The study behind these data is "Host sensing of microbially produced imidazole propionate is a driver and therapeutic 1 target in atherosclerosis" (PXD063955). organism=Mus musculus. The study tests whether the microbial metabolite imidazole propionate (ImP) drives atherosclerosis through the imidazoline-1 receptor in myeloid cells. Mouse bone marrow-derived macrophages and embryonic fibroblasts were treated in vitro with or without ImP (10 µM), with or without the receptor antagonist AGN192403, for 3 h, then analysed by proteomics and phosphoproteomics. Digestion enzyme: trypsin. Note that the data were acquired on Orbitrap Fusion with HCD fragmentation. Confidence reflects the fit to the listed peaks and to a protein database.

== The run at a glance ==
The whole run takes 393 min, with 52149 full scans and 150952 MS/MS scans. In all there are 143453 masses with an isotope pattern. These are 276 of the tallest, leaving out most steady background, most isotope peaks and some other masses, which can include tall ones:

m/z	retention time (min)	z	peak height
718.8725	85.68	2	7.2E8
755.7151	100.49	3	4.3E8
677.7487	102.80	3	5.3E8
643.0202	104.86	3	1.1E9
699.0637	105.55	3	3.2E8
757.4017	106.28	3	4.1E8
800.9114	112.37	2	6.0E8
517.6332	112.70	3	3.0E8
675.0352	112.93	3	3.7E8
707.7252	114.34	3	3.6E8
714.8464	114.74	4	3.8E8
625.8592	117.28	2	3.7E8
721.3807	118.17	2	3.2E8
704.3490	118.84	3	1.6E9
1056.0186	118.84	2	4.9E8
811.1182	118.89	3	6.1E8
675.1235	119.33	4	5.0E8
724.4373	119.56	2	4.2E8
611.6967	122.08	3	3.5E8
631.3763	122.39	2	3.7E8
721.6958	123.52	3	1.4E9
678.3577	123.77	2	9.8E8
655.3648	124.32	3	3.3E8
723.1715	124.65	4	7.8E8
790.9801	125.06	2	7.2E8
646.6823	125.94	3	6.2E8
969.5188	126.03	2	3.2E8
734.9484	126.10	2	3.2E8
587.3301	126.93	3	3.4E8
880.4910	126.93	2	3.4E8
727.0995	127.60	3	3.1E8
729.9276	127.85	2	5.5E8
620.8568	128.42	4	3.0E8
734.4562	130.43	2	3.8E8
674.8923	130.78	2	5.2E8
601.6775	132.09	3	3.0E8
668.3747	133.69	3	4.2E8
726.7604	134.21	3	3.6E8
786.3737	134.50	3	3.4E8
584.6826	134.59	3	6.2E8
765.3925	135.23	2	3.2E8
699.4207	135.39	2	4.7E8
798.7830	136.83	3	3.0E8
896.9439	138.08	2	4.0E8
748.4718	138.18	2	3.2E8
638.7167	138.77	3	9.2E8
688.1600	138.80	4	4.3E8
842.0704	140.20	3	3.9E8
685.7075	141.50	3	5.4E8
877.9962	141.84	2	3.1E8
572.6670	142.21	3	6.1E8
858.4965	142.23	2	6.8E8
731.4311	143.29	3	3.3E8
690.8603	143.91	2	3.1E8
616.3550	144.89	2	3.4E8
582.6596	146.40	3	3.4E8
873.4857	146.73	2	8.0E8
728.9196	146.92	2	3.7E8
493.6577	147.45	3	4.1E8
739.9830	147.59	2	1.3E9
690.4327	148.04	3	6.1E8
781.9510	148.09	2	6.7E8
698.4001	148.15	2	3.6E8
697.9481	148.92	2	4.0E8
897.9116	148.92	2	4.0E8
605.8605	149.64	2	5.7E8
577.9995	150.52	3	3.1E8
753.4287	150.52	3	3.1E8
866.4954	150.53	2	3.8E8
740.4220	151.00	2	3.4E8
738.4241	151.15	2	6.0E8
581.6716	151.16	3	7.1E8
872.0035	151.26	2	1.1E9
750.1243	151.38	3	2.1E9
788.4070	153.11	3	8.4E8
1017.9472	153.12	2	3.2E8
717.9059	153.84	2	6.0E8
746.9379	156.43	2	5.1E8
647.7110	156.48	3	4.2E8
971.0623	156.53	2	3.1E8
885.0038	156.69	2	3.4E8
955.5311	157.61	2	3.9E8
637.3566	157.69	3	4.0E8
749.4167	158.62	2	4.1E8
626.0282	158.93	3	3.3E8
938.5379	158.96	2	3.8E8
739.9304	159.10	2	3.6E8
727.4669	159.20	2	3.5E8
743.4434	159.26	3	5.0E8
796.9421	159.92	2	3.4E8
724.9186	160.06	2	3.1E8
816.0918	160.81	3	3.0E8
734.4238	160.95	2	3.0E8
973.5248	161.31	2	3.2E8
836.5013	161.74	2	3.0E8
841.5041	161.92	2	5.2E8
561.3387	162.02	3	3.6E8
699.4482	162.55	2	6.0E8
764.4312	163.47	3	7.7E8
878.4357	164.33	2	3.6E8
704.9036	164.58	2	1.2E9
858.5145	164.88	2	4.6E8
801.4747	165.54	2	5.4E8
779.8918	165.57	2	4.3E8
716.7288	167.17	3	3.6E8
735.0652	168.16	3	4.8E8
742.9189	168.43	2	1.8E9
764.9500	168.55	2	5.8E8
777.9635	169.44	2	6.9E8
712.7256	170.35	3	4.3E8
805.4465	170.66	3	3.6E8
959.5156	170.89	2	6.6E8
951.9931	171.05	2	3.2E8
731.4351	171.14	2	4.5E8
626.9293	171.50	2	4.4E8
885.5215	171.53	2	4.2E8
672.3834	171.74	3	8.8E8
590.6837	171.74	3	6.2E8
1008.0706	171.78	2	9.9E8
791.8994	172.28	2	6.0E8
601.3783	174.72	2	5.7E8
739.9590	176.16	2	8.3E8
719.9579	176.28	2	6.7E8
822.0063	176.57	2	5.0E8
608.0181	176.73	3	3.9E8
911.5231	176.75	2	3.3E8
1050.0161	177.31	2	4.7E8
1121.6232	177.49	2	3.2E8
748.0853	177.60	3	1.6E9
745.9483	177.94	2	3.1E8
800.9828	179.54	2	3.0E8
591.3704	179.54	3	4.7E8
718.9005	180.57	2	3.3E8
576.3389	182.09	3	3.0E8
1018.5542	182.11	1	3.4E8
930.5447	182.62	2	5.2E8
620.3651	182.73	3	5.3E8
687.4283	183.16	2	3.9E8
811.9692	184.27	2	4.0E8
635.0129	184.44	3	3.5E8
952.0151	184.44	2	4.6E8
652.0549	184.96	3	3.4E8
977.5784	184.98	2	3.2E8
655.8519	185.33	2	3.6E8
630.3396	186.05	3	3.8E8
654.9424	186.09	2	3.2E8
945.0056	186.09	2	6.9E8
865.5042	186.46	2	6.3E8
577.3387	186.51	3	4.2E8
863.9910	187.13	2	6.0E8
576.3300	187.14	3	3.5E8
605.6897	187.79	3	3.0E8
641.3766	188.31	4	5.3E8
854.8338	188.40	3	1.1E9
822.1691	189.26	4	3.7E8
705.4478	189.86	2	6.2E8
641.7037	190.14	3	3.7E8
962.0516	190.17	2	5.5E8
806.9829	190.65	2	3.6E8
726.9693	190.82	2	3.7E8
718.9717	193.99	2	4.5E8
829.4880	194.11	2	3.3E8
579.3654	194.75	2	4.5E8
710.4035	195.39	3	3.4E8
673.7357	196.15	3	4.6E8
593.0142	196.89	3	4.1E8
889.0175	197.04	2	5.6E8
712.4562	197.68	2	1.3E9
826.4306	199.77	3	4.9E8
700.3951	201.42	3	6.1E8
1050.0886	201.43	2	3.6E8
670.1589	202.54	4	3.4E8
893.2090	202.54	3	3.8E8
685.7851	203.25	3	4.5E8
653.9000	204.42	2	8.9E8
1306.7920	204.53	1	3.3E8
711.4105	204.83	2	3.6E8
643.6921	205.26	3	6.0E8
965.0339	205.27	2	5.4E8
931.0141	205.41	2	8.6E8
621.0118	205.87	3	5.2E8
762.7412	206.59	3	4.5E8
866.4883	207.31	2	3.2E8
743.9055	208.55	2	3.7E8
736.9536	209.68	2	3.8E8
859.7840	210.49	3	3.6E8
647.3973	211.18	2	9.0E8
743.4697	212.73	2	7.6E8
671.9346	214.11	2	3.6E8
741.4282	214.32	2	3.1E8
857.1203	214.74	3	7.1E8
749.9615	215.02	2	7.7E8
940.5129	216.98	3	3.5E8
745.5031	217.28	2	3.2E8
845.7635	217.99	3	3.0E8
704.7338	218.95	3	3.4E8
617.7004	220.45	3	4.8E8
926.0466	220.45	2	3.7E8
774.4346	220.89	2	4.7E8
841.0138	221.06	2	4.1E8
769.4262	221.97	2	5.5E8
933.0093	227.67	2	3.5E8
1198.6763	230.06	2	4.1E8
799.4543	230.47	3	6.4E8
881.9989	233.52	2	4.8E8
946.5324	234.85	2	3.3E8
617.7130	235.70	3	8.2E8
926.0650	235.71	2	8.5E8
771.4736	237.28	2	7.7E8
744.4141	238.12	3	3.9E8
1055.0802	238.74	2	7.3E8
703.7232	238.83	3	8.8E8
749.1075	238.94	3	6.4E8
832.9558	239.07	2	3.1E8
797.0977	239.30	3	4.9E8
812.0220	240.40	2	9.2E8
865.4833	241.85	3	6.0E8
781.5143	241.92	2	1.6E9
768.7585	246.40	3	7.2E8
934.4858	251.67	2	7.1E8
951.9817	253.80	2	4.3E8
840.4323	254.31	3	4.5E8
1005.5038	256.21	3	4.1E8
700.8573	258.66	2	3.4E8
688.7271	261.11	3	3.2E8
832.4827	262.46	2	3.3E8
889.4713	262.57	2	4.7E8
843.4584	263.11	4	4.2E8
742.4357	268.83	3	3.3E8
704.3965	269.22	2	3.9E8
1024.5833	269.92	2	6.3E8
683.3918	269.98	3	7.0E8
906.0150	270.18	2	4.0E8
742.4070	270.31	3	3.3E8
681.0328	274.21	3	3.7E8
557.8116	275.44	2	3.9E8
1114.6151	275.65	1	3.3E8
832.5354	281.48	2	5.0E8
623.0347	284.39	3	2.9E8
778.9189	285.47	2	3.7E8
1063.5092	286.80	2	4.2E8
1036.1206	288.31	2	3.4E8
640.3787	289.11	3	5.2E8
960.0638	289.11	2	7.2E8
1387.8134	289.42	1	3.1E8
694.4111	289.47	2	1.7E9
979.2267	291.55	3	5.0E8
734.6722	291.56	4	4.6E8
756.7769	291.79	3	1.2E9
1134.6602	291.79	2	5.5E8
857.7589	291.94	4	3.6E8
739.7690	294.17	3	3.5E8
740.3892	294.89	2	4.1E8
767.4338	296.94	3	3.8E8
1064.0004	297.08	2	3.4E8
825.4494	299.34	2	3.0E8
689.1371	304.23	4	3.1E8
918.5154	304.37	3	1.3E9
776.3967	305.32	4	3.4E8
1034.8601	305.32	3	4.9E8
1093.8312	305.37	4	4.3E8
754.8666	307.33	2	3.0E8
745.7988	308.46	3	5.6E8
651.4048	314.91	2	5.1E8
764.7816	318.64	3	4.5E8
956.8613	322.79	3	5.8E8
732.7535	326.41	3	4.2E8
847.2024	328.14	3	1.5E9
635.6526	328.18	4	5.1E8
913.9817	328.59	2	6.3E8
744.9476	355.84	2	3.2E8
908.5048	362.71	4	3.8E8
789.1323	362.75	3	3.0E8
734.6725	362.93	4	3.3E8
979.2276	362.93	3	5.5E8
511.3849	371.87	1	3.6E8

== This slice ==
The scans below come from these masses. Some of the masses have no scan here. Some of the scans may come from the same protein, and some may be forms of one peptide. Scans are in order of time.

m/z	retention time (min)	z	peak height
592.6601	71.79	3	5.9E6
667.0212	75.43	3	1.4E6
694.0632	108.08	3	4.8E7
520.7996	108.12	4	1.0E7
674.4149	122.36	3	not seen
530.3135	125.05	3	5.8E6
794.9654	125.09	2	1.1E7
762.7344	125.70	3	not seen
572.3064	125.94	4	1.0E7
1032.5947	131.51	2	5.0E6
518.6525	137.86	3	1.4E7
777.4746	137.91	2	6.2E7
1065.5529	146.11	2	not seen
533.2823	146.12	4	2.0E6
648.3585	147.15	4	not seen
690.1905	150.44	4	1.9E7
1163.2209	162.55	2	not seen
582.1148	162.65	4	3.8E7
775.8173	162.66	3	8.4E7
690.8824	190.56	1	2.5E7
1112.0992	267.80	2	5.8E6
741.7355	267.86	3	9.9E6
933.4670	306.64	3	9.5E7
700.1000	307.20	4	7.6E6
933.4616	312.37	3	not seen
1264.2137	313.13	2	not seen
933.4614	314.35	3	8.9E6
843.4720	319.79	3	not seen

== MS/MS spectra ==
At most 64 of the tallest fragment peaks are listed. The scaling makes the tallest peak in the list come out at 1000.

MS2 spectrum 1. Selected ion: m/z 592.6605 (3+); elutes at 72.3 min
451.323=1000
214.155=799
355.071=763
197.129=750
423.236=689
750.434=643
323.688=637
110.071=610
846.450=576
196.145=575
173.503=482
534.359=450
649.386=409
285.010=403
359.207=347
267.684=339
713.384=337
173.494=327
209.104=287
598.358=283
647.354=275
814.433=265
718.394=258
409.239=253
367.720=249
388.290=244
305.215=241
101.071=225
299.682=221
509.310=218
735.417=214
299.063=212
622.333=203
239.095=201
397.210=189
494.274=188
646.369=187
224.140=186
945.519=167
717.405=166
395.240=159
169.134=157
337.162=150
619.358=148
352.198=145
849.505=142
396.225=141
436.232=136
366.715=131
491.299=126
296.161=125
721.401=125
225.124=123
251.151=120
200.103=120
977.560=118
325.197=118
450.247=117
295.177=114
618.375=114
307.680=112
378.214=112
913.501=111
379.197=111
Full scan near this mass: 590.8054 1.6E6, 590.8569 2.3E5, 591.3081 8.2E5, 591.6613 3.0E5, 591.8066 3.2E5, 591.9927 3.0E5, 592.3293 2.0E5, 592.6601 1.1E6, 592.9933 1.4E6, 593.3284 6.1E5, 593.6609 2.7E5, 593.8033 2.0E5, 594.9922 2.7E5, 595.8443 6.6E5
Leading candidate: QIATLHAQVTDM[Oxidation]K[TMTpro]
How sure: 99%
Assigned peaks: 451.323 is y1+; 598.358 is y2+; 299.682 is y2++; 713.384 is y3+; 814.433 is y4+; 913.501 is y5+; 735.417 is b7+; 534.359 is y2-CH4SO+; 267.684 is y2-CH4SO++; 649.386 is y3-CH4SO+; 750.434 is y4-CH4SO+; 849.505 is y5-CH4SO+; 977.560 is y6-CH4SO+; 224.140 is b2-H2O+; 225.124 is b2-NH3+; 295.177 is b3-H2O+; 296.161 is b3-NH3+; 396.225 is b4-H2O+; 397.210 is b4-NH3+; 509.310 is b5-H2O+; 646.369 is b6-H2O+; 647.354 is b6-NH3+; 323.688 is b6-H2O++; 717.405 is b7-H2O+; 718.394 is b7-NH3+; 359.207 is b7-H2O++; 846.450 is b8-NH3+; 423.236 is b8-H2O++; 945.519 is b9-NH3+; 101.071 is a1+; 214.155 is a2+; 200.103 is internal-AQ; 209.104 is internal-HA; 251.151 is internal-LH; 337.162 is internal-HAQ; 352.198 is internal-TLH; 436.232 is internal-HAQV; 450.247 is internal-LHAQ; 110.071 is immonium H; 305.215 is whole tag

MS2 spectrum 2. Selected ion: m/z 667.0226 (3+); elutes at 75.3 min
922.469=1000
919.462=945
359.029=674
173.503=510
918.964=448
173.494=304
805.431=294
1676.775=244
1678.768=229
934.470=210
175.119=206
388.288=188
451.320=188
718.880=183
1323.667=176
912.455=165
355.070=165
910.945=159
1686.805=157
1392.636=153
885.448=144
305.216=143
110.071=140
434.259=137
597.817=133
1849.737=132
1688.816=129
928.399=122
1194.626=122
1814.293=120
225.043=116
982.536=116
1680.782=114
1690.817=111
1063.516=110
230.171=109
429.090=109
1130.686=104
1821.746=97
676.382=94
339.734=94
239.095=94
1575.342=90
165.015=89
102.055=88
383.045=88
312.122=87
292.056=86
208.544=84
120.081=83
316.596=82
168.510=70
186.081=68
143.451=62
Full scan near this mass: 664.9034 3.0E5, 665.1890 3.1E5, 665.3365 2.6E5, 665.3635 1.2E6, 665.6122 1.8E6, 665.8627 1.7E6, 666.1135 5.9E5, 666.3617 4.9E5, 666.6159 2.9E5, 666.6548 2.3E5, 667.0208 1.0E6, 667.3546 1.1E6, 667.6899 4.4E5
Leading candidate: [TMTpro]-EQ[Deamidated]LEEEEEAK[TMTpro]R
How sure: 99%
Assigned peaks: 175.119 is y1+; 339.734 is y3++; 1194.626 is y7+; 597.817 is y7++; 1323.667 is y8+; 718.880 is y9++; 434.259 is b1+; 676.382 is b3+; 805.431 is b4+; 934.470 is b5+; 1063.516 is b6+; 1392.636 is b9+; 102.055 is immonium E; 305.216 is whole tag

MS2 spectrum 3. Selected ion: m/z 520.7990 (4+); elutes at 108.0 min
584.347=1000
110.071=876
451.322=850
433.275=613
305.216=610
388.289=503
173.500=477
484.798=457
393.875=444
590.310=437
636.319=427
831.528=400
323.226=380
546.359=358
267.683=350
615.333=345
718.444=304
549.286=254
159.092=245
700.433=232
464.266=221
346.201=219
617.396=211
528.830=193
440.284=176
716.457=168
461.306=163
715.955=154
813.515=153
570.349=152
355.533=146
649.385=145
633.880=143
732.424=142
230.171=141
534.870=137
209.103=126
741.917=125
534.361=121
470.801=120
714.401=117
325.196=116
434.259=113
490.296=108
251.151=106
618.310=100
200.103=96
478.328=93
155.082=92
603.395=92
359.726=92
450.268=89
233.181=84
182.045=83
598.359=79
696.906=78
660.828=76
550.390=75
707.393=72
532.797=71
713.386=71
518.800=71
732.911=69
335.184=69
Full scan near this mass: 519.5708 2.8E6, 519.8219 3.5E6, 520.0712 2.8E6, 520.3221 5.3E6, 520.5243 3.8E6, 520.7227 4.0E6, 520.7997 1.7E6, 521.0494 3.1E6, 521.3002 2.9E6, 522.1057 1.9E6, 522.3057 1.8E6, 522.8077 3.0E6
Relative to scan 1, the neutral mass is about 304.21 Da heavier. Recurring here: scan 1's y1+, y2+ and y3+.
Leading candidate: [TMTpro]-QIATLHAQVTDM[Oxidation]K[TMTpro]
How sure: 99%
Assigned peaks: 451.322 is y1+; 598.359 is y2+; 713.386 is y3+; 433.275 is b1+; 546.359 is b2+; 617.396 is b3+; 718.444 is b4+; 831.528 is b5+; 484.798 is b6++; 584.347 is b8++; 633.880 is b9++; 741.917 is b11++; 534.361 is y2-CH4SO+; 649.385 is y3-CH4SO+; 700.433 is b4-H2O+; 813.515 is b5-H2O+; 732.911 is b11-H2O++; 200.103 is internal-AQ; 209.103 is internal-HA; 251.151 is internal-LH; 110.071 is immonium H; 305.216 is whole tag

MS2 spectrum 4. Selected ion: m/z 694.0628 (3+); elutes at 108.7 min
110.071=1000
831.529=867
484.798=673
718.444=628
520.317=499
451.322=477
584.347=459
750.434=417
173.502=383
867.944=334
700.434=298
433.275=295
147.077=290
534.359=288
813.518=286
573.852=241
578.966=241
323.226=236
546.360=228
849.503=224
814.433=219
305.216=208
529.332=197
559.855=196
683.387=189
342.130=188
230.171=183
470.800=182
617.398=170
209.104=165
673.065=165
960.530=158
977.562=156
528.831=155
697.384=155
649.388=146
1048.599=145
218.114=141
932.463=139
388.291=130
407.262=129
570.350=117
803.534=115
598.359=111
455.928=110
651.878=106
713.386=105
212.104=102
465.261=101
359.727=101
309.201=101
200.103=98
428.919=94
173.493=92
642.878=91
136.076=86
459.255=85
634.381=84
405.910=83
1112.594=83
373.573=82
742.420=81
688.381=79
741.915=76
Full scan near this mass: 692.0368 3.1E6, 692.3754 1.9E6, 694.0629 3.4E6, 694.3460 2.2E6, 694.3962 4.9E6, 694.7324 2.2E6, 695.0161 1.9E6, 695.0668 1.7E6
Same neutral mass as scan 3, in a different charge state. The peaks in common include scan 3's b4+, b5+, b6++, b8++, b11++, y1+, y2+ and y3+.
Leading candidate: [TMTpro]-QIATLHAQVTDM[Oxidation]K[TMTpro]
How sure: 99%
Assigned peaks: 451.322 is y1+; 598.359 is y2+; 713.386 is y3+; 814.433 is y4+; 1112.594 is y7+; 433.275 is b1+; 546.360 is b2+; 617.398 is b3+; 718.444 is b4+; 831.529 is b5+; 484.798 is b6++; 520.317 is b7++; 584.347 is b8++; 741.915 is b11++; 534.359 is y2-CH4SO+; 649.388 is y3-CH4SO+; 750.434 is y4-CH4SO+; 849.503 is y5-CH4SO+; 977.562 is y6-CH4SO+; 1048.599 is y7-CH4SO+; 529.332 is b2-NH3+; 700.434 is b4-H2O+; 813.518 is b5-H2O+; 803.534 is a5+; 200.103 is internal-AQ; 209.104 is internal-HA; 110.071 is immonium H; 305.216 is whole tag; 742.420 is b11++ M+1

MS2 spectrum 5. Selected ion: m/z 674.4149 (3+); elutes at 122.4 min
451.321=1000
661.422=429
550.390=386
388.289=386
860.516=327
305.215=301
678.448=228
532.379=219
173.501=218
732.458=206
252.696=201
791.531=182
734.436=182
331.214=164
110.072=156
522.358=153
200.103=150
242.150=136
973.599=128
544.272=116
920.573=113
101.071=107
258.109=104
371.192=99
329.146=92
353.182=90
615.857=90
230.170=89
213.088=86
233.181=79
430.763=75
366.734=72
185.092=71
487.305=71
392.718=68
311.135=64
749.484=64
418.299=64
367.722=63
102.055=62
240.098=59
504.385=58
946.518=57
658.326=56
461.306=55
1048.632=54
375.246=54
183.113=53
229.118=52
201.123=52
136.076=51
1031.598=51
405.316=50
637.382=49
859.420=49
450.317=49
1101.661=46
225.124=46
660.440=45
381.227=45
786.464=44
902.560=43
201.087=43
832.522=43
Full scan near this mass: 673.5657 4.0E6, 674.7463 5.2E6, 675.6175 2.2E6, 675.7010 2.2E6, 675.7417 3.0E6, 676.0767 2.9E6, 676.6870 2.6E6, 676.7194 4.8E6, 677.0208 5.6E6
Leading candidate: K[TMTpro]VEAQLQELQVK[TMTpro]
How sure: 95%
Assigned peaks: 451.321 is y1+; 550.390 is y2+; 678.448 is y3+; 791.531 is y4+; 920.573 is y5+; 1048.632 is y6+; 532.379 is b2+; 661.422 is b3+; 331.214 is b3++; 732.458 is b4+; 366.734 is b4++; 860.516 is b5+; 430.763 is b5++; 973.599 is b6+; 487.305 is b6++; 1101.661 is b7+; 615.857 is b8++; 660.440 is y3-H2O+; 902.560 is y5-H2O+; 405.316 is a1+; 504.385 is a2+; 832.522 is a5+; 200.103 is internal-AQ; 201.087 is internal-EA; 201.123 is internal-VE-CO; 229.118 is internal-VE; 240.098 is internal-QE-H2O; 242.150 is internal-QL; 258.109 is internal-QE; 311.135 is internal-EAQ-H2O; 329.146 is internal-EAQ; 353.182 is internal-LQE-H2O; 371.192 is internal-LQE; 101.071 is immonium Q; 102.055 is immonium E; 305.215 is whole tag

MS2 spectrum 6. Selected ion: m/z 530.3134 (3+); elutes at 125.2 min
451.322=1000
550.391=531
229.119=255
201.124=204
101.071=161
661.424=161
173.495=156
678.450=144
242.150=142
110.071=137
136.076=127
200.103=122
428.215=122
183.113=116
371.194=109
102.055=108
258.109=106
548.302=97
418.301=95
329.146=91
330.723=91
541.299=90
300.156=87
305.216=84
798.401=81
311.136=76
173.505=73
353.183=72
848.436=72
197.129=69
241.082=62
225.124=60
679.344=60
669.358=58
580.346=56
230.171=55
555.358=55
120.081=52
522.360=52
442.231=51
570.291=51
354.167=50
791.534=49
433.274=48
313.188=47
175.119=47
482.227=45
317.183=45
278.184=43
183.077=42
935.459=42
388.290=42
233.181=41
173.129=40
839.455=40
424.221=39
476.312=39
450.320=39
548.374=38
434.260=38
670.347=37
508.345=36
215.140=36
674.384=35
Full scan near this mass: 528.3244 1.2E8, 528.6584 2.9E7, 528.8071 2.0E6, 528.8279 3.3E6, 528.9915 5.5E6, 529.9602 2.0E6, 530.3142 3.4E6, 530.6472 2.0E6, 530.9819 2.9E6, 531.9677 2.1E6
Compared with scan 5, this peptide measures about 432.30 Da lighter. Shared peaks include scan 5's y1+, y2+, y3+ and y4+. Shifted by that mass: scan 5's b3+ to 229.119 (b2+ here), b4+ to 300.156 (b3+ here), b5+ to 428.215 (b4+ here), b6+ to 541.299 (b5+ here), b7+ to 669.358 (b6+ here).
Leading candidate: VEAQLQELQVK[TMTpro]
How sure: 99%
Assigned peaks: 451.322 is y1+; 550.391 is y2+; 678.450 is y3+; 791.534 is y4+; 229.119 is b2+; 300.156 is b3+; 428.215 is b4+; 541.299 is b5+; 669.358 is b6+; 798.401 is b7+; 661.424 is y3-NH3+; 201.124 is a2+; 200.103 is internal-AQ; 242.150 is internal-QL; 258.109 is internal-QE; 311.136 is internal-EAQ-H2O; 313.188 is internal-AQL; 329.146 is internal-EAQ; 353.183 is internal-LQE-H2O; 371.194 is internal-LQE; 442.231 is internal-EAQL; 101.071 is immonium Q; 102.055 is immonium E; 305.216 is whole tag

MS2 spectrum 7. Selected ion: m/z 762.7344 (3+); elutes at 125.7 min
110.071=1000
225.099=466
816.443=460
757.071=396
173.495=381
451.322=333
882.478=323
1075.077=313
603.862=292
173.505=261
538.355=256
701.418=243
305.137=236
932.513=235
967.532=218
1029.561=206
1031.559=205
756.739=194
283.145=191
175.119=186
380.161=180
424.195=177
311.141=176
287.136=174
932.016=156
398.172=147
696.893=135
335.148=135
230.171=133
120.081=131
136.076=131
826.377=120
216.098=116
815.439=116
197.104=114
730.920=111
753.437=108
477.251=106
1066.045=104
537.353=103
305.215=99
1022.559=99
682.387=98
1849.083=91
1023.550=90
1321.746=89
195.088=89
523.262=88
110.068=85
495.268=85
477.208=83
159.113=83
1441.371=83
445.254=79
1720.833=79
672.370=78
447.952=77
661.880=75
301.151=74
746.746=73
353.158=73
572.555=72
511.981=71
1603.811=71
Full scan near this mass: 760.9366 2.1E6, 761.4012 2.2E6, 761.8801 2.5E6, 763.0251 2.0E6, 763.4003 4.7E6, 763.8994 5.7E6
Leading candidate: HSQAVEELADQLEQTK[TMTpro]R
How sure: 99%
Assigned peaks: 175.119 is y1+; 603.862 is y7++; 1321.746 is y8+; 696.893 is y9++; 753.437 is y10++; 882.478 is y12++; 932.016 is y13++; 967.532 is y14++; 1031.559 is y15++; 1075.077 is y16++; 225.099 is b2+; 353.158 is b3+; 424.195 is b4+; 523.262 is b5+; 1022.559 is y15-H2O++; 335.148 is b3-H2O+; 197.104 is a2+; 495.268 is a5+; 756.739 is p-H2O+++; 757.071 is p-NH3+++; 216.098 is internal-SQ; 287.136 is internal-SQA; 110.071 is immonium H; 305.215 is whole tag; 932.513 is y13++ M+1

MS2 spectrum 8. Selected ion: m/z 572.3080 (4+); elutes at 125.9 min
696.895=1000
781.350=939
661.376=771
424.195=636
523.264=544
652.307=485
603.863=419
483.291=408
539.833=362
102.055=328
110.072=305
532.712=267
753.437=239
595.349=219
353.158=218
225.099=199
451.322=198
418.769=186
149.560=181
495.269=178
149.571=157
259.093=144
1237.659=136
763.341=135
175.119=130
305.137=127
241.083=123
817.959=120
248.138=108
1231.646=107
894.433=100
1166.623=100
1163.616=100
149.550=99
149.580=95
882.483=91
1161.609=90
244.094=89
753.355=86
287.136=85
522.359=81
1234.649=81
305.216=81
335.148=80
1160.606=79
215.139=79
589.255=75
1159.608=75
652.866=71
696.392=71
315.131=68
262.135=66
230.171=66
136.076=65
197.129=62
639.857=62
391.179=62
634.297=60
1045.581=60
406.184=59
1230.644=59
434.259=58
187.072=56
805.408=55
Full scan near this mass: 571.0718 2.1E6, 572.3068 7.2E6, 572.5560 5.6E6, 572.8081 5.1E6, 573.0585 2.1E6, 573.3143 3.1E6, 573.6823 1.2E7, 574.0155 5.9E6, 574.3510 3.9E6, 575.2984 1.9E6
The same neutral mass as scan 7, in a different charge state and at about the same time. The peaks in common include that scan's b3+, b4+, b5+, y1+, y7++, y9++, y10++ and y12++.
Leading candidate: HSQAVEELADQLEQTK[TMTpro]R
How sure: 99%
Assigned peaks: 175.119 is y1+; 418.769 is y4++; 483.291 is y5++; 539.833 is y6++; 603.863 is y7++; 661.376 is y8++; 696.895 is y9++; 753.437 is y10++; 817.959 is y11++; 882.483 is y12++; 225.099 is b2+; 353.158 is b3+; 424.195 is b4+; 523.264 is b5+; 262.135 is b5++; 652.307 is b6+; 781.350 is b7+; 391.179 is b7++; 894.433 is b8+; 595.349 is y7-NH3++; 652.866 is y8-NH3++; 335.148 is b3-H2O+; 406.184 is b4-H2O+; 634.297 is b6-H2O+; 763.341 is b7-H2O+; 495.269 is a5+; 753.355 is a7+; 187.072 is internal-AD; 241.083 is internal-EE-H2O; 244.094 is internal-DQ; 259.093 is internal-EE; 287.136 is internal-SQA; 315.131 is internal-ADQ; 102.055 is immonium E; 110.072 is immonium H; 305.216 is whole tag

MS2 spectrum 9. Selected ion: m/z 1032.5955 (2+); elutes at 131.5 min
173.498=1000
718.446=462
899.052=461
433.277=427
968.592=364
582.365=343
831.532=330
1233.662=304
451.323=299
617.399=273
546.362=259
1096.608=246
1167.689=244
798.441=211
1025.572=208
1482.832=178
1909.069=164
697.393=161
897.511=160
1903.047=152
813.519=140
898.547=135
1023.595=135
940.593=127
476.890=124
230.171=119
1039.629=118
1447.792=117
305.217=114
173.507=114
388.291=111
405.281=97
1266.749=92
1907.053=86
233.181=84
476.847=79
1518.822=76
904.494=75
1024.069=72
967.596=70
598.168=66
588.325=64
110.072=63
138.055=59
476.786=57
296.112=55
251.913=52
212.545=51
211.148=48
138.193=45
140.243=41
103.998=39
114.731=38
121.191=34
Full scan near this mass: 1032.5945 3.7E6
Compared with scan 4, this peptide measures about 15.99 Da lighter. The peaks in common include scan 4's b1+, b2+, b3+, b4+, b5+ and y1+. Moved by the same mass: that scan's y2+ to 582.365, y3+ to 697.393, y4+ to 798.441, y7+ to 1096.608.
Leading candidate: [TMTpro]-QIATLHAQVTDMK[TMTpro]
How sure: 99%
Assigned peaks: 451.323 is y1+; 582.365 is y2+; 697.393 is y3+; 798.441 is y4+; 897.511 is y5+; 1025.572 is y6+; 1096.608 is y7+; 1233.662 is y8+; 1447.792 is y10+; 433.277 is b1+; 546.362 is b2+; 617.399 is b3+; 718.446 is b4+; 831.532 is b5+; 968.592 is b6+; 1039.629 is b7+; 1167.689 is b8+; 1266.749 is b9+; 1482.832 is b11+; 813.519 is b5-H2O+; 405.281 is a1+; 940.593 is a6+; 1023.595 is p-H2O++; 110.072 is immonium H; 305.217 is whole tag

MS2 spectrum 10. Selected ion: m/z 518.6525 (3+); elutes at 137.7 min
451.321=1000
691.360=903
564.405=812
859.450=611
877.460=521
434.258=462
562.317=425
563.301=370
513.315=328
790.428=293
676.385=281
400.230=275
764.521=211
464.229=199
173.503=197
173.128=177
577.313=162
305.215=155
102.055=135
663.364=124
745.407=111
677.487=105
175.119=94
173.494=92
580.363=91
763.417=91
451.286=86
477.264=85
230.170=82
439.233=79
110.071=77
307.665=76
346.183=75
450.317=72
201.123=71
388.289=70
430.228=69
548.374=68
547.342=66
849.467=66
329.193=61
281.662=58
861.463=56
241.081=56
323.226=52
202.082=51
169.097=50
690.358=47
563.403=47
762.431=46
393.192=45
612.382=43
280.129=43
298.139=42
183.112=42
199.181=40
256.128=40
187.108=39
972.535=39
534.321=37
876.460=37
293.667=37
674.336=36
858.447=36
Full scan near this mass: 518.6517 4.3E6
Leading candidate: [TMTpro]-EQEVSILK[TMTpro]
How sure: 99%
Assigned peaks: 451.321 is y1+; 564.405 is y2+; 677.487 is y3+; 764.521 is y4+; 434.258 is b1+; 562.317 is b2+; 691.360 is b3+; 790.428 is b4+; 877.460 is b5+; 674.336 is b3-NH3+; 859.450 is b5-H2O+; 972.535 is b6-H2O+; 534.321 is a2+; 663.364 is a3+; 762.431 is a4+; 849.467 is a5+; 169.097 is internal-VS-H2O; 173.128 is internal-SI-CO; 183.112 is internal-SI-H2O; 187.108 is internal-VS; 201.123 is internal-SI; 102.055 is immonium E; 305.215 is whole tag

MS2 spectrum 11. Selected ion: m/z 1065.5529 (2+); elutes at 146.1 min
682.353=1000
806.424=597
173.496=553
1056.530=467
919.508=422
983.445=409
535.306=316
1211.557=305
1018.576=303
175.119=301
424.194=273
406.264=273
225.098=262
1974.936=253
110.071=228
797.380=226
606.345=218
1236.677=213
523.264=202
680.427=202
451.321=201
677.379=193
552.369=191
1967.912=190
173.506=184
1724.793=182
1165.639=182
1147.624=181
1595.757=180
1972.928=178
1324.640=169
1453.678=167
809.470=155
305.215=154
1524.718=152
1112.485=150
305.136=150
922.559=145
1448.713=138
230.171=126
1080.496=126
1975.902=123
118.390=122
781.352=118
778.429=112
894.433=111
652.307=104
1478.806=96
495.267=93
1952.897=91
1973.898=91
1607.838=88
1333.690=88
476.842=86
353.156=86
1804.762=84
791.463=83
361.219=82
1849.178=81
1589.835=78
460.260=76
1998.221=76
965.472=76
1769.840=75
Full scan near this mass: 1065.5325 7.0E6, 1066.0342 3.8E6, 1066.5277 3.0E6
Relative to scan 7, this peptide measures about 156.09 Da lighter. Recurring here: scan 7's b2+, b3+, b4+ and b5+. Moved by the same mass: scan 7's y8+ to 1165.639 (y7+ here).
Leading candidate: HSQAVEELADQLEQTK[TMTpro]
How sure: 99%
Assigned peaks: 451.321 is y1+; 552.369 is y2+; 680.427 is y3+; 809.470 is y4+; 922.559 is y5+; 1165.639 is y7+; 1236.677 is y8+; 1478.806 is y10+; 1607.838 is y11+; 225.098 is b2+; 353.156 is b3+; 424.194 is b4+; 523.264 is b5+; 652.307 is b6+; 781.352 is b7+; 894.433 is b8+; 965.472 is b9+; 1080.496 is b10+; 791.463 is y4-H2O+; 1147.624 is y7-H2O+; 1589.835 is y11-H2O+; 495.267 is a5+; 110.071 is immonium H; 305.215 is whole tag

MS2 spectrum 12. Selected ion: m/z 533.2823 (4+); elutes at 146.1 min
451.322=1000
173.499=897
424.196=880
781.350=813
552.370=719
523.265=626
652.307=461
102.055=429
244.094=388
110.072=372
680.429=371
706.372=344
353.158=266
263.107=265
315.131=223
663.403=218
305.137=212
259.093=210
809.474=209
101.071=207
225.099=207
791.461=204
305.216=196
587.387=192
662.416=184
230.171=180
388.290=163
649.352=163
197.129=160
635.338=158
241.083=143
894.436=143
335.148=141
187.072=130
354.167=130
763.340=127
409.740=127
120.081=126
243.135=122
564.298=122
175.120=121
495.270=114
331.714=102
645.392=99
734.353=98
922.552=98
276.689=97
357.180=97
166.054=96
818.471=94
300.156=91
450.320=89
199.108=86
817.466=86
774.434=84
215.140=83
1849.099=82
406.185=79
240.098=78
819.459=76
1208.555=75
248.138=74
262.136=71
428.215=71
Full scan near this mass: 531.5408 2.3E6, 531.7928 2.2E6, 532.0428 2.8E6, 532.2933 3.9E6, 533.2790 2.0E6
Same neutral mass as scan 11, at another charge and at about the same time. Recurring here: scan 11's b6+, b7+, b8+, y1+, y2+, y3+, y4+ and y5+.
Leading candidate: HSQAVEELADQLEQTK[TMTpro]
How sure: 99%
Assigned peaks: 451.322 is y1+; 552.370 is y2+; 276.689 is y2++; 680.429 is y3+; 809.474 is y4+; 922.552 is y5+; 225.099 is b2+; 353.158 is b3+; 424.196 is b4+; 523.265 is b5+; 262.136 is b5++; 652.307 is b6+; 781.350 is b7+; 894.436 is b8+; 1208.555 is b11+; 662.416 is y3-H2O+; 663.403 is y3-NH3+; 331.714 is y3-H2O++; 791.461 is y4-H2O+; 335.148 is b3-H2O+; 406.185 is b4-H2O+; 763.340 is b7-H2O+; 495.270 is a5+; 187.072 is internal-AD; 215.140 is internal-EL-CO; 241.083 is internal-EE-H2O; 243.135 is internal-EL; 244.094 is internal-DQ; 259.093 is internal-EE; 300.156 is internal-AVE; 315.131 is internal-ADQ; 357.180 is internal-DQL; 428.215 is internal-QAVE; 101.071 is immonium Q; 102.055 is immonium E; 110.072 is immonium H; 305.216 is whole tag

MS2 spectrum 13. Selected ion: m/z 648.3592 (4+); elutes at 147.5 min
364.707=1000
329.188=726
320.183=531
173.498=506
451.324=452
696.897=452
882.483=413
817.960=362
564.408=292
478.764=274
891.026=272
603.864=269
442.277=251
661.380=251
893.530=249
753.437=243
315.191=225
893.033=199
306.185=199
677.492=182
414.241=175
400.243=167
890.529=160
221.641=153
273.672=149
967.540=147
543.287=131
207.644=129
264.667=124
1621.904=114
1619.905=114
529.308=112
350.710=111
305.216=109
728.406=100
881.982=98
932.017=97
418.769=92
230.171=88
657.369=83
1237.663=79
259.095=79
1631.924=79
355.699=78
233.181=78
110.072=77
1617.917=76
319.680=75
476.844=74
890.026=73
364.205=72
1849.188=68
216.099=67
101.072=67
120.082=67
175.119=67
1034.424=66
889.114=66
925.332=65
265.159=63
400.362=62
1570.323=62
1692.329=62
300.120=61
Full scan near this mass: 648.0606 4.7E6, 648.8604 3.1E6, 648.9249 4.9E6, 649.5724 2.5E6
Against scan 8, this peptide measures about 304.20 Da heavier. The peaks in common include scan 8's y1+, y4++, y7++, y8++, y9++, y10++, y11++ and y12++. Shifted by that mass, divided by the ion's charge: scan 8's b2+ to 529.308, b3+ to 657.369, b4+ to 728.406, b5++ to 414.241, b7++ to 543.287.
Leading candidate: [TMTpro]-HSQAVEELADQLEQTK[TMTpro]R
How sure: 99%
Assigned peaks: 175.119 is y1+; 418.769 is y4++; 603.864 is y7++; 661.380 is y8++; 696.897 is y9++; 753.437 is y10++; 817.960 is y11++; 882.483 is y12++; 932.017 is y13++; 967.540 is y14++; 442.277 is b1+; 221.641 is b1++; 529.308 is b2+; 265.159 is b2++; 657.369 is b3+; 329.188 is b3++; 728.406 is b4+; 364.707 is b4++; 414.241 is b5++; 478.764 is b6++; 543.287 is b7++; 320.183 is b3-H2O++; 355.699 is b4-H2O++; 216.099 is internal-SQ; 259.095 is internal-EE; 101.072 is immonium Q; 110.072 is immonium H; 305.216 is whole tag

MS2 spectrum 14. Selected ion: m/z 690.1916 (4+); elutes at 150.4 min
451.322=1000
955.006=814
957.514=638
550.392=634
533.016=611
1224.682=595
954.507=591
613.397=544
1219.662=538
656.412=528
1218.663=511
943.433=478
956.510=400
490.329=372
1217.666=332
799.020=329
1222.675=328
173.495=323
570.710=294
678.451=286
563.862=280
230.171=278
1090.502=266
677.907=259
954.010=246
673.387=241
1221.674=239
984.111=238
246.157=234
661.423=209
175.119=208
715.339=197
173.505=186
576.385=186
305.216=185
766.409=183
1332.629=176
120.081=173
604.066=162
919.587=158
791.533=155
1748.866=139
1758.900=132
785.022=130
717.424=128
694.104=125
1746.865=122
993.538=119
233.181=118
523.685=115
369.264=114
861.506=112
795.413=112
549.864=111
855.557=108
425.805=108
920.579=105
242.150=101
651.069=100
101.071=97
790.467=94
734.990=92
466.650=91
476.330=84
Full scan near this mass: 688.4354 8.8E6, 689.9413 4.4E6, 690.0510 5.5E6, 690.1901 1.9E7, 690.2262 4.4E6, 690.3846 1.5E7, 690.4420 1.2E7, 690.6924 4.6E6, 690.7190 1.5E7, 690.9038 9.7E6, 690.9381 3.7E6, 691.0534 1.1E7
Against scan 5, the neutral mass is about 736.51 Da heavier. Shared peaks include that scan's y1+, y2+, y3+, y4+ and y5+. Shifted by that mass, divided by the ion's charge: that scan's b4++ to 734.990 (b5++ here), b5++ to 799.020 (b6++ here), b6++ to 855.557 (b7++ here), b8++ to 984.111 (b9++ here).
Leading candidate: [TMTpro]-K[TMTpro]K[TMTpro]VEAQLQELQVK[TMTpro]
How sure: 99%
Assigned peaks: 451.322 is y1+; 550.392 is y2+; 678.451 is y3+; 791.533 is y4+; 920.579 is y5+; 369.264 is b1++; 466.650 is b4+++; 734.990 is b5++; 490.329 is b5+++; 799.020 is b6++; 533.016 is b6+++; 855.557 is b7++; 570.710 is b7+++; 919.587 is b8++; 613.397 is b8+++; 984.111 is b9++; 656.412 is b9+++; 694.104 is b10+++; 661.423 is y3-NH3+; 101.071 is immonium Q; 305.216 is whole tag
Probably co-isolated: [TMTpro]-K[TMTpro]IEFPMPNEEAR, 3+, precursor 690.38. Ions: 175.119 is y1+; 246.157 is y2+; 715.339 is y6+; 943.433 is y8+; 1090.502 is y9+; 1332.629 is y11+

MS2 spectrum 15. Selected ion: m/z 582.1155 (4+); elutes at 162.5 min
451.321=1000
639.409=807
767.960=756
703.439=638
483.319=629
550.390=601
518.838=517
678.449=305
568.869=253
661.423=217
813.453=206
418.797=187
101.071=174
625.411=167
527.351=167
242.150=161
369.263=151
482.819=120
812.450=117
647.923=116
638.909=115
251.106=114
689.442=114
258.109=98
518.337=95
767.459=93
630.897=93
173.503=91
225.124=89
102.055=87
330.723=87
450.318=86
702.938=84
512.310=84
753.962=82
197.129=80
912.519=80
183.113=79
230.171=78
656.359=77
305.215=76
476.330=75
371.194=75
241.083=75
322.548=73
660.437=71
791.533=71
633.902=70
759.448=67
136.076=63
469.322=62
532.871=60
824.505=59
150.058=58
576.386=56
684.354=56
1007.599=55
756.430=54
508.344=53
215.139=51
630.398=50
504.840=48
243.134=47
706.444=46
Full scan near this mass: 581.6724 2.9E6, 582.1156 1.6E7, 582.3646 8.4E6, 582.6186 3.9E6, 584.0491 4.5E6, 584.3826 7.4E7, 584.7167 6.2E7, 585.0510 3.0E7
Against scan 5, the neutral mass is about 304.21 Da heavier. Shared peaks include that scan's y1+, y2+, y3+ and y4+. Moved by the same mass, divided by the ion's charge: that scan's b3++ to 483.319, b4++ to 518.838, b6++ to 639.409, b8++ to 767.960.
Leading candidate: [TMTpro]-K[TMTpro]VEAQLQELQVK[TMTpro]
How sure: 99%
Assigned peaks: 451.321 is y1+; 550.390 is y2+; 678.449 is y3+; 791.533 is y4+; 369.263 is b1++; 418.797 is b2++; 483.319 is b3++; 518.838 is b4++; 639.409 is b6++; 703.439 is b7++; 767.960 is b8++; 824.505 is b9++; 660.437 is y3-H2O+; 661.423 is y3-NH3+; 630.398 is b6-H2O++; 630.897 is b6-NH3++; 759.448 is b8-NH3++; 215.139 is internal-EL-CO; 225.124 is internal-EL-H2O; 242.150 is internal-QL; 243.134 is internal-EL; 258.109 is internal-QE; 371.194 is internal-LQE; 101.071 is immonium Q; 102.055 is immonium E; 305.215 is whole tag

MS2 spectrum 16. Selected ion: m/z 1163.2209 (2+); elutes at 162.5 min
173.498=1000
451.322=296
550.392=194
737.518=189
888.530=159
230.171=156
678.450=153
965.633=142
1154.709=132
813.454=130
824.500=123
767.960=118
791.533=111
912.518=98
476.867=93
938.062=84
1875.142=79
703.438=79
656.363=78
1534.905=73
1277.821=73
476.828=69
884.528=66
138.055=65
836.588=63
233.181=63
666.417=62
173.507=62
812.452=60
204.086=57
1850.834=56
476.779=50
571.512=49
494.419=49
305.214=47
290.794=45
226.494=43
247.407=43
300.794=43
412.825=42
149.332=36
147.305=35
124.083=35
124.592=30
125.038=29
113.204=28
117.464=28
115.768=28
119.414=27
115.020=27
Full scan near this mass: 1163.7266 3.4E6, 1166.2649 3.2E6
Same neutral mass as scan 15, in a different charge state and at about the same time. The peaks in common include that scan's b7++, b8++, b9++, y1+, y2+, y3+ and y4+.
Leading candidate: [TMTpro]-K[TMTpro]VEAQLQELQVK[TMTpro]
How sure: 99%
Assigned peaks: 451.322 is y1+; 550.392 is y2+; 678.450 is y3+; 791.533 is y4+; 737.518 is b1+; 836.588 is b2+; 965.633 is b3+; 1277.821 is b6+; 703.438 is b7++; 1534.905 is b8+; 767.960 is b8++; 824.500 is b9++; 888.530 is b10++; 1875.142 is b11+; 938.062 is b11++; 1154.709 is p-NH3++; 305.214 is whole tag

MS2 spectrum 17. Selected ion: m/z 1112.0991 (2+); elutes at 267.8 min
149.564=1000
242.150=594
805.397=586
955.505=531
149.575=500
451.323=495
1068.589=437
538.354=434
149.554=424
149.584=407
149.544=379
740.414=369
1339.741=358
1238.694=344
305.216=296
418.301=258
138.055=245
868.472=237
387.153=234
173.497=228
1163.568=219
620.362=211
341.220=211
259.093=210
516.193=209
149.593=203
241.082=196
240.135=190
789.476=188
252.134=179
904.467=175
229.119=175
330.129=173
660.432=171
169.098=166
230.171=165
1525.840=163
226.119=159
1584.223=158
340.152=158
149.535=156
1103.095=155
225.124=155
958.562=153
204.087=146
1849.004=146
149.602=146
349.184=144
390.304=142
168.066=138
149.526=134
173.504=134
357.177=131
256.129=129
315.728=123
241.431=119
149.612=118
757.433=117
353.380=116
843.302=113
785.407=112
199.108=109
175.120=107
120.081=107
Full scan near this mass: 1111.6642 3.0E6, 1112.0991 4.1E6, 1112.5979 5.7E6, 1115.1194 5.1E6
Leading candidate: LQVELDSVTGLLSQSDSK[TMTpro]
How sure: 90%
Assigned peaks: 451.323 is y1+; 538.354 is y2+; 740.414 is y4+; 868.472 is y5+; 955.505 is y6+; 1068.589 is y7+; 1238.694 is y9+; 1339.741 is y10+; 1525.840 is y12+; 242.150 is b2+; 341.220 is b3+; 785.407 is b7+; 225.124 is b2-NH3+; 1103.095 is p-H2O++; 357.177 is internal-QVE; 305.216 is whole tag

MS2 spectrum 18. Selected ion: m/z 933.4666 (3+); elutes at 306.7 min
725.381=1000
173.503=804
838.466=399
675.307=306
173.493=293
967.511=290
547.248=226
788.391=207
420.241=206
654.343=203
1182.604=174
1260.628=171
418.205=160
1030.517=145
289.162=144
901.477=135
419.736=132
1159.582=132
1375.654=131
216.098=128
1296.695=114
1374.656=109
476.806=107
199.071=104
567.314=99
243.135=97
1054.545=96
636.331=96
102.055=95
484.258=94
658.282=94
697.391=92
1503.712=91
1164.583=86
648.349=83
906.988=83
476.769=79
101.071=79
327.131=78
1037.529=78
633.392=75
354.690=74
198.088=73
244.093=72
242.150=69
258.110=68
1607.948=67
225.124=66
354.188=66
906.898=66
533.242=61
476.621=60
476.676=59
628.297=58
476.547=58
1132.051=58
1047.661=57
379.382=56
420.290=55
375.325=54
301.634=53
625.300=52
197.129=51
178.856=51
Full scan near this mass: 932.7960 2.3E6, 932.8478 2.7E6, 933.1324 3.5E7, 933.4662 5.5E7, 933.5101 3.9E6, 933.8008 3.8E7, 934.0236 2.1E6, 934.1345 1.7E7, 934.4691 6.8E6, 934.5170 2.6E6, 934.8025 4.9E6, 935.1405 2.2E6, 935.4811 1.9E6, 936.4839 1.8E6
Leading candidate: [TMTpro]-DFSALESQLQDTQ[Deamidated]ELLQEENR
How sure: 55%
Alternative assignments: [TMTpro]-DFSALESQLQDTQELLQEENR as its M+1 isotope 45%
Deamidation and a 13C precursor both add about 1 Da.
Assigned peaks (first sequence): 289.162 is y2+; 418.205 is y3+; 547.248 is y4+; 675.307 is y5+; 788.391 is y6+; 901.477 is y7+; 1030.517 is y8+; 1159.582 is y9+; 1260.628 is y10+; 1375.654 is y11+; 1503.712 is y12+; 420.241 is b1+; 567.314 is b2+; 654.343 is b3+; 725.381 is b4+; 838.466 is b5+; 967.511 is b6+; 1054.545 is b7+; 1182.604 is b8+; 658.282 is y5-NH3+; 636.331 is b3-H2O+; 1164.583 is b8-H2O+; 697.391 is a4+; 198.088 is internal-SQ-H2O; 216.098 is internal-SQ; 225.124 is internal-LE-H2O; 242.150 is internal-QL; 243.135 is internal-LE; 244.093 is internal-QD; 258.110 is internal-QE; 101.071 is immonium Q; 102.055 is immonium E

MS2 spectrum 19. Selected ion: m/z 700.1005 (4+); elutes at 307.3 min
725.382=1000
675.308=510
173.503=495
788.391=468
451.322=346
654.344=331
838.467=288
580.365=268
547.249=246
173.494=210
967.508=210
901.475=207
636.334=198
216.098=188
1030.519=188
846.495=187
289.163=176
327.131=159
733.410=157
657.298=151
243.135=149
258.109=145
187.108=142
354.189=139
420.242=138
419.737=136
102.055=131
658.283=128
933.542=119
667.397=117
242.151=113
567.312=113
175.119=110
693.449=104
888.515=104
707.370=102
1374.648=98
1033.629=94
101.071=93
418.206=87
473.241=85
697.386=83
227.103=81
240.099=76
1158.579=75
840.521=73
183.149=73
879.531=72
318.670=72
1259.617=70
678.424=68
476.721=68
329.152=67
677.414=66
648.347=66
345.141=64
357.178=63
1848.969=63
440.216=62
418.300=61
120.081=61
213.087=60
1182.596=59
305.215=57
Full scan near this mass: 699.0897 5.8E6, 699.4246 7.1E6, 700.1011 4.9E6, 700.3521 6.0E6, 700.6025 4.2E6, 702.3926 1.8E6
Leading candidate: [TMTpro]-DFSALESQLQDTQELLQEENR
How sure: 99%
Assigned peaks: 175.119 is y1+; 289.163 is y2+; 418.206 is y3+; 547.249 is y4+; 675.308 is y5+; 788.391 is y6+; 901.475 is y7+; 1030.519 is y8+; 1158.579 is y9+; 1259.617 is y10+; 1374.648 is y11+; 420.242 is b1+; 567.312 is b2+; 654.344 is b3+; 725.382 is b4+; 838.467 is b5+; 967.508 is b6+; 1182.596 is b8+; 657.298 is y5-H2O+; 658.283 is y5-NH3+; 329.152 is y5-H2O++; 636.334 is b3-H2O+; 707.370 is b4-H2O+; 697.386 is a4+; 216.098 is internal-SQ; 240.099 is internal-QE-H2O; 242.151 is internal-QL; 243.135 is internal-LE; 258.109 is internal-QE; 327.131 is internal-ESQ-H2O; 345.141 is internal-ESQ; 357.178 is internal-LQD; 101.071 is immonium Q; 102.055 is immonium E; 120.081 is immonium F; 305.215 is whole tag

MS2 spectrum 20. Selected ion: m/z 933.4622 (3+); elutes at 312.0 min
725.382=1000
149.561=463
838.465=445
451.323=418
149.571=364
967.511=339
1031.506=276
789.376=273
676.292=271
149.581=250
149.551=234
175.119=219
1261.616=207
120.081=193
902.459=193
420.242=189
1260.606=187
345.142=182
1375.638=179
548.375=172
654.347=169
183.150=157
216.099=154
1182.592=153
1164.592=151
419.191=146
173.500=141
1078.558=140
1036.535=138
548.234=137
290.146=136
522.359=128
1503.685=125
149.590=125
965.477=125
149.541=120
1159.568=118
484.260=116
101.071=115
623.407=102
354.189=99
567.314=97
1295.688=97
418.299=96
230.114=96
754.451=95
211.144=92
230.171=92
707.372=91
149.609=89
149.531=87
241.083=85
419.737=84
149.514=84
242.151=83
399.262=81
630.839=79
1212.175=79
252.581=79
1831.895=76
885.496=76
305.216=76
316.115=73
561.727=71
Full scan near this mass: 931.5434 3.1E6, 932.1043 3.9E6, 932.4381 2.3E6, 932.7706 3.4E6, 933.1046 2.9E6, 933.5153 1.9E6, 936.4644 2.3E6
Relative to scan 19, this peptide measures about 0.99 Da heavier. The peaks in common include that scan's b1+, b2+, b3+, b4+, b5+, b6+, b8+ and y1+. Shifted by that mass: that scan's y2+ to 290.146, y3+ to 419.191, y4+ to 548.234, y5+ to 676.292, y6+ to 789.376.
Leading candidate: [TMTpro]-DFSALESQLQDTQELLQEEN[Deamidated]R
How sure: 99%
Assigned peaks: 175.119 is y1+; 290.146 is y2+; 419.191 is y3+; 548.234 is y4+; 676.292 is y5+; 789.376 is y6+; 902.459 is y7+; 1031.506 is y8+; 1159.568 is y9+; 1260.606 is y10+; 1375.638 is y11+; 1503.685 is y12+; 1831.895 is y15+; 420.242 is b1+; 567.314 is b2+; 654.347 is b3+; 725.382 is b4+; 838.465 is b5+; 967.511 is b6+; 1182.592 is b8+; 1295.688 is b9+; 707.372 is b4-H2O+; 1036.535 is b7-H2O+; 1164.592 is b8-H2O+; 216.099 is internal-SQ; 230.114 is internal-TQ; 242.151 is internal-QL; 345.142 is internal-ESQ; 101.071 is immonium Q; 120.081 is immonium F; 305.216 is whole tag; 1261.616 is y10+ M+1

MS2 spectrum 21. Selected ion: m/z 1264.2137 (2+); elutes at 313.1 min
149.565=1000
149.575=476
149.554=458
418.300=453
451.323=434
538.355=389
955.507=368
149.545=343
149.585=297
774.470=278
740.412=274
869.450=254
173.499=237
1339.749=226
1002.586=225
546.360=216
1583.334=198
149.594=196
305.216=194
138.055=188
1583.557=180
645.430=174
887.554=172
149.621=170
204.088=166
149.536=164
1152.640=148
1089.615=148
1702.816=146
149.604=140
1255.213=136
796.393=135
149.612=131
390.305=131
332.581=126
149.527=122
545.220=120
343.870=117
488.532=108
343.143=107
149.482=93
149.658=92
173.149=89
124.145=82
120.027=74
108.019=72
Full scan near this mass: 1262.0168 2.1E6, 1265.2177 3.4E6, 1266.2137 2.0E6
Against scan 17, the neutral mass is about 304.23 Da heavier. Recurring here: scan 17's y1+, y2+, y4+, y6+ and y10+. Moved by the same mass: that scan's b7+ to 1089.615.
Leading candidate: [TMTpro]-LQVELDSVTGLLSQSDSK[TMTpro]
How sure: 99%
Assigned peaks: 451.323 is y1+; 538.355 is y2+; 740.412 is y4+; 955.507 is y6+; 1339.749 is y10+; 418.300 is b1+; 546.360 is b2+; 645.430 is b3+; 774.470 is b4+; 887.554 is b5+; 1002.586 is b6+; 1089.615 is b7+; 390.305 is a1+; 1255.213 is p-H2O++; 305.216 is whole tag

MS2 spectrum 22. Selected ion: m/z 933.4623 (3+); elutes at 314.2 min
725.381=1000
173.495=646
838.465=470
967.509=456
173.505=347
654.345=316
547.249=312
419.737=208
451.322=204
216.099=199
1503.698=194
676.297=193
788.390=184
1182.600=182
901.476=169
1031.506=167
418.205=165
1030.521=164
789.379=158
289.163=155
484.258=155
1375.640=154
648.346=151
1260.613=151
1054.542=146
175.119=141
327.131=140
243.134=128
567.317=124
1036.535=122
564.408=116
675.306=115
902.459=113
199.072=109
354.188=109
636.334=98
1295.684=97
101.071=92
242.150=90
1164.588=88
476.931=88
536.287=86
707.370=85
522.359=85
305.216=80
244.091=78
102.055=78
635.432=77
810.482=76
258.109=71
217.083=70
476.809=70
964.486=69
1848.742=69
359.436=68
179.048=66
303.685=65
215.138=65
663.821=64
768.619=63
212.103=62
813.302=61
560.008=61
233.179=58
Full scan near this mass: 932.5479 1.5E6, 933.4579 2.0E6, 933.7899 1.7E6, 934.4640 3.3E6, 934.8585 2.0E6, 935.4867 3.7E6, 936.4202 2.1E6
Same precursor as scan 20, but 2 min later. A modification may sit on another residue here, which would move the fragments between the two sites. The peaks in common include that scan's b5+, b6+, b8+, b9+, y1+, y10+, y11+ and y12+.
Leading candidate: [TMTpro]-DFSALESQLQDTQ[Deamidated]ELLQEENR
How sure: 70%
Alternative assignments: [TMTpro]-DFSALESQLQDTQELLQ[Deamidated]EENR 25%
The fragments leave the site open.
Assigned peaks (first sequence): 175.119 is y1+; 289.163 is y2+; 418.205 is y3+; 547.249 is y4+; 675.306 is y5+; 788.390 is y6+; 901.476 is y7+; 1030.521 is y8+; 1260.613 is y10+; 1375.640 is y11+; 1503.698 is y12+; 567.317 is b2+; 654.345 is b3+; 725.381 is b4+; 838.465 is b5+; 967.509 is b6+; 1054.542 is b7+; 1182.600 is b8+; 1295.684 is b9+; 636.334 is b3-H2O+; 707.370 is b4-H2O+; 1036.535 is b7-H2O+; 1164.588 is b8-H2O+; 199.072 is internal-ES-H2O; 215.138 is internal-LE-CO; 216.099 is internal-SQ; 217.083 is internal-ES; 242.150 is internal-QL; 243.134 is internal-LE; 244.091 is internal-QD; 258.109 is internal-QE; 101.071 is immonium Q; 102.055 is immonium E; 305.216 is whole tag

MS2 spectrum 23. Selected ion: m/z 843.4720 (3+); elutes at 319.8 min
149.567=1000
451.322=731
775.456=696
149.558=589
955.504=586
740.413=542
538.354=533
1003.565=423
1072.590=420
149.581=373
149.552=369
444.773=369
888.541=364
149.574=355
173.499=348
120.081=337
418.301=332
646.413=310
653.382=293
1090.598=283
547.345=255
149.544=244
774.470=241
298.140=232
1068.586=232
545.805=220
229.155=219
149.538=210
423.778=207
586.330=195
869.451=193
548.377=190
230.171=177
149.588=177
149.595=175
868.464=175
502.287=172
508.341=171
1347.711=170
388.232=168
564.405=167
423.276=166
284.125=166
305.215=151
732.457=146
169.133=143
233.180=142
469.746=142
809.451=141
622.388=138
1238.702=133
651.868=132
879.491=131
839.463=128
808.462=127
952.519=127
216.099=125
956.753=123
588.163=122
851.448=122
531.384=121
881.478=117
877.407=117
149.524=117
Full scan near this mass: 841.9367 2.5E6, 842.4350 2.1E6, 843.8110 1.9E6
Against scan 21, the neutral mass is about 0.98 Da heavier. The peaks in common include scan 21's b1+, y1+, y2+, y4+ and y6+. Shifted by that mass: that scan's b2+ to 547.345, b3+ to 646.413, b4+ to 775.456, b5+ to 888.541, b6+ to 1003.565.
Leading candidate: [TMTpro]-LQ[Deamidated]VELDSVTGLLSQSDSK[TMTpro]
How sure: 99%
Assigned peaks: 451.322 is y1+; 538.354 is y2+; 653.382 is y3+; 740.413 is y4+; 868.464 is y5+; 955.504 is y6+; 1068.586 is y7+; 1238.702 is y9+; 418.301 is b1+; 547.345 is b2+; 646.413 is b3+; 775.456 is b4+; 888.541 is b5+; 1003.565 is b6+; 1090.598 is b7+; 851.448 is y5-NH3+; 469.746 is y6-NH3++; 1072.590 is b7-H2O+; 216.099 is internal-SQ; 305.215 is whole tag

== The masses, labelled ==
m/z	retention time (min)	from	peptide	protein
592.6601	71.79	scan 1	QIATLHAQVTDM[Oxidation]K[TMTpro]	Myh9
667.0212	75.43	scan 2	[TMTpro]-EQ[Deamidated]LEEEEEAK[TMTpro]R	Myh9
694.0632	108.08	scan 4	[TMTpro]-QIATLHAQVTDM[Oxidation]K[TMTpro]	Myh9
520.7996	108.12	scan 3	[TMTpro]-QIATLHAQVTDM[Oxidation]K[TMTpro]	Myh9
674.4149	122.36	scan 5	K[TMTpro]VEAQLQELQVK[TMTpro]	Myh9
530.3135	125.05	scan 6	VEAQLQELQVK[TMTpro]	Myh9
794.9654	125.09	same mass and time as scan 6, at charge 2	VEAQLQELQVK[TMTpro]	Myh9
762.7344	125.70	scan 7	HSQAVEELADQLEQTK[TMTpro]R	Myh9
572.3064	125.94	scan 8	HSQAVEELADQLEQTK[TMTpro]R	Myh9
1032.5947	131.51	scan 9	[TMTpro]-QIATLHAQVTDMK[TMTpro]	Myh9
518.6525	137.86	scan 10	[TMTpro]-EQEVSILK[TMTpro]	Myh9
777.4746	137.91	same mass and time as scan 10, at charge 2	[TMTpro]-EQEVSILK[TMTpro]	Myh9
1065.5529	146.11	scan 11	HSQAVEELADQLEQTK[TMTpro]	Myh9
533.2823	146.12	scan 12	HSQAVEELADQLEQTK[TMTpro]	Myh9
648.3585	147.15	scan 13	[TMTpro]-HSQAVEELADQLEQTK[TMTpro]R	Myh9
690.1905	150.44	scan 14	[TMTpro]-K[TMTpro]K[TMTpro]VEAQLQELQVK[TMTpro]	Myh9
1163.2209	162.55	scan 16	[TMTpro]-K[TMTpro]VEAQLQELQVK[TMTpro]	Myh9
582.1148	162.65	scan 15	[TMTpro]-K[TMTpro]VEAQLQELQVK[TMTpro]	Myh9
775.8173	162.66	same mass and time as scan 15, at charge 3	[TMTpro]-K[TMTpro]VEAQLQELQVK[TMTpro]	Myh9
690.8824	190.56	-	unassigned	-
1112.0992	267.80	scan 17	LQVELDSVTGLLSQSDSK[TMTpro]	Myh9
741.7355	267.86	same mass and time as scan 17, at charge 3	LQVELDSVTGLLSQSDSK[TMTpro]	Myh9
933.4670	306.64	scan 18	[TMTpro]-DFSALESQLQDTQ[Deamidated]ELLQEENR (uncertain)	Myh9
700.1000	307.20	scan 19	[TMTpro]-DFSALESQLQDTQELLQEENR	Myh9
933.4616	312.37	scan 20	[TMTpro]-DFSALESQLQDTQELLQEEN[Deamidated]R	Myh9
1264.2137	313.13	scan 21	[TMTpro]-LQVELDSVTGLLSQSDSK[TMTpro]	Myh9
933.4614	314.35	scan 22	[TMTpro]-DFSALESQLQDTQ[Deamidated]ELLQEENR (site uncertain)	Myh9
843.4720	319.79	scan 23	[TMTpro]-LQ[Deamidated]VELDSVTGLLSQSDSK[TMTpro]	Myh9

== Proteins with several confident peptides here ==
- Scans 1, 2, 3, 4, 5, 6, 7, 8, 9, 10, 11, 12, 13, 14, 15, 16, 17, 18, 19, 20, 21, 22 and 23: 10 peptides of Myosin-9 (Myh9, Q8VDD5). These scans cover residues 1166-1173, 1194-1210, 1248-1260, 1278-1295, 1302-1322, 1343-1353 and 1358-1370 of its 1960 residues.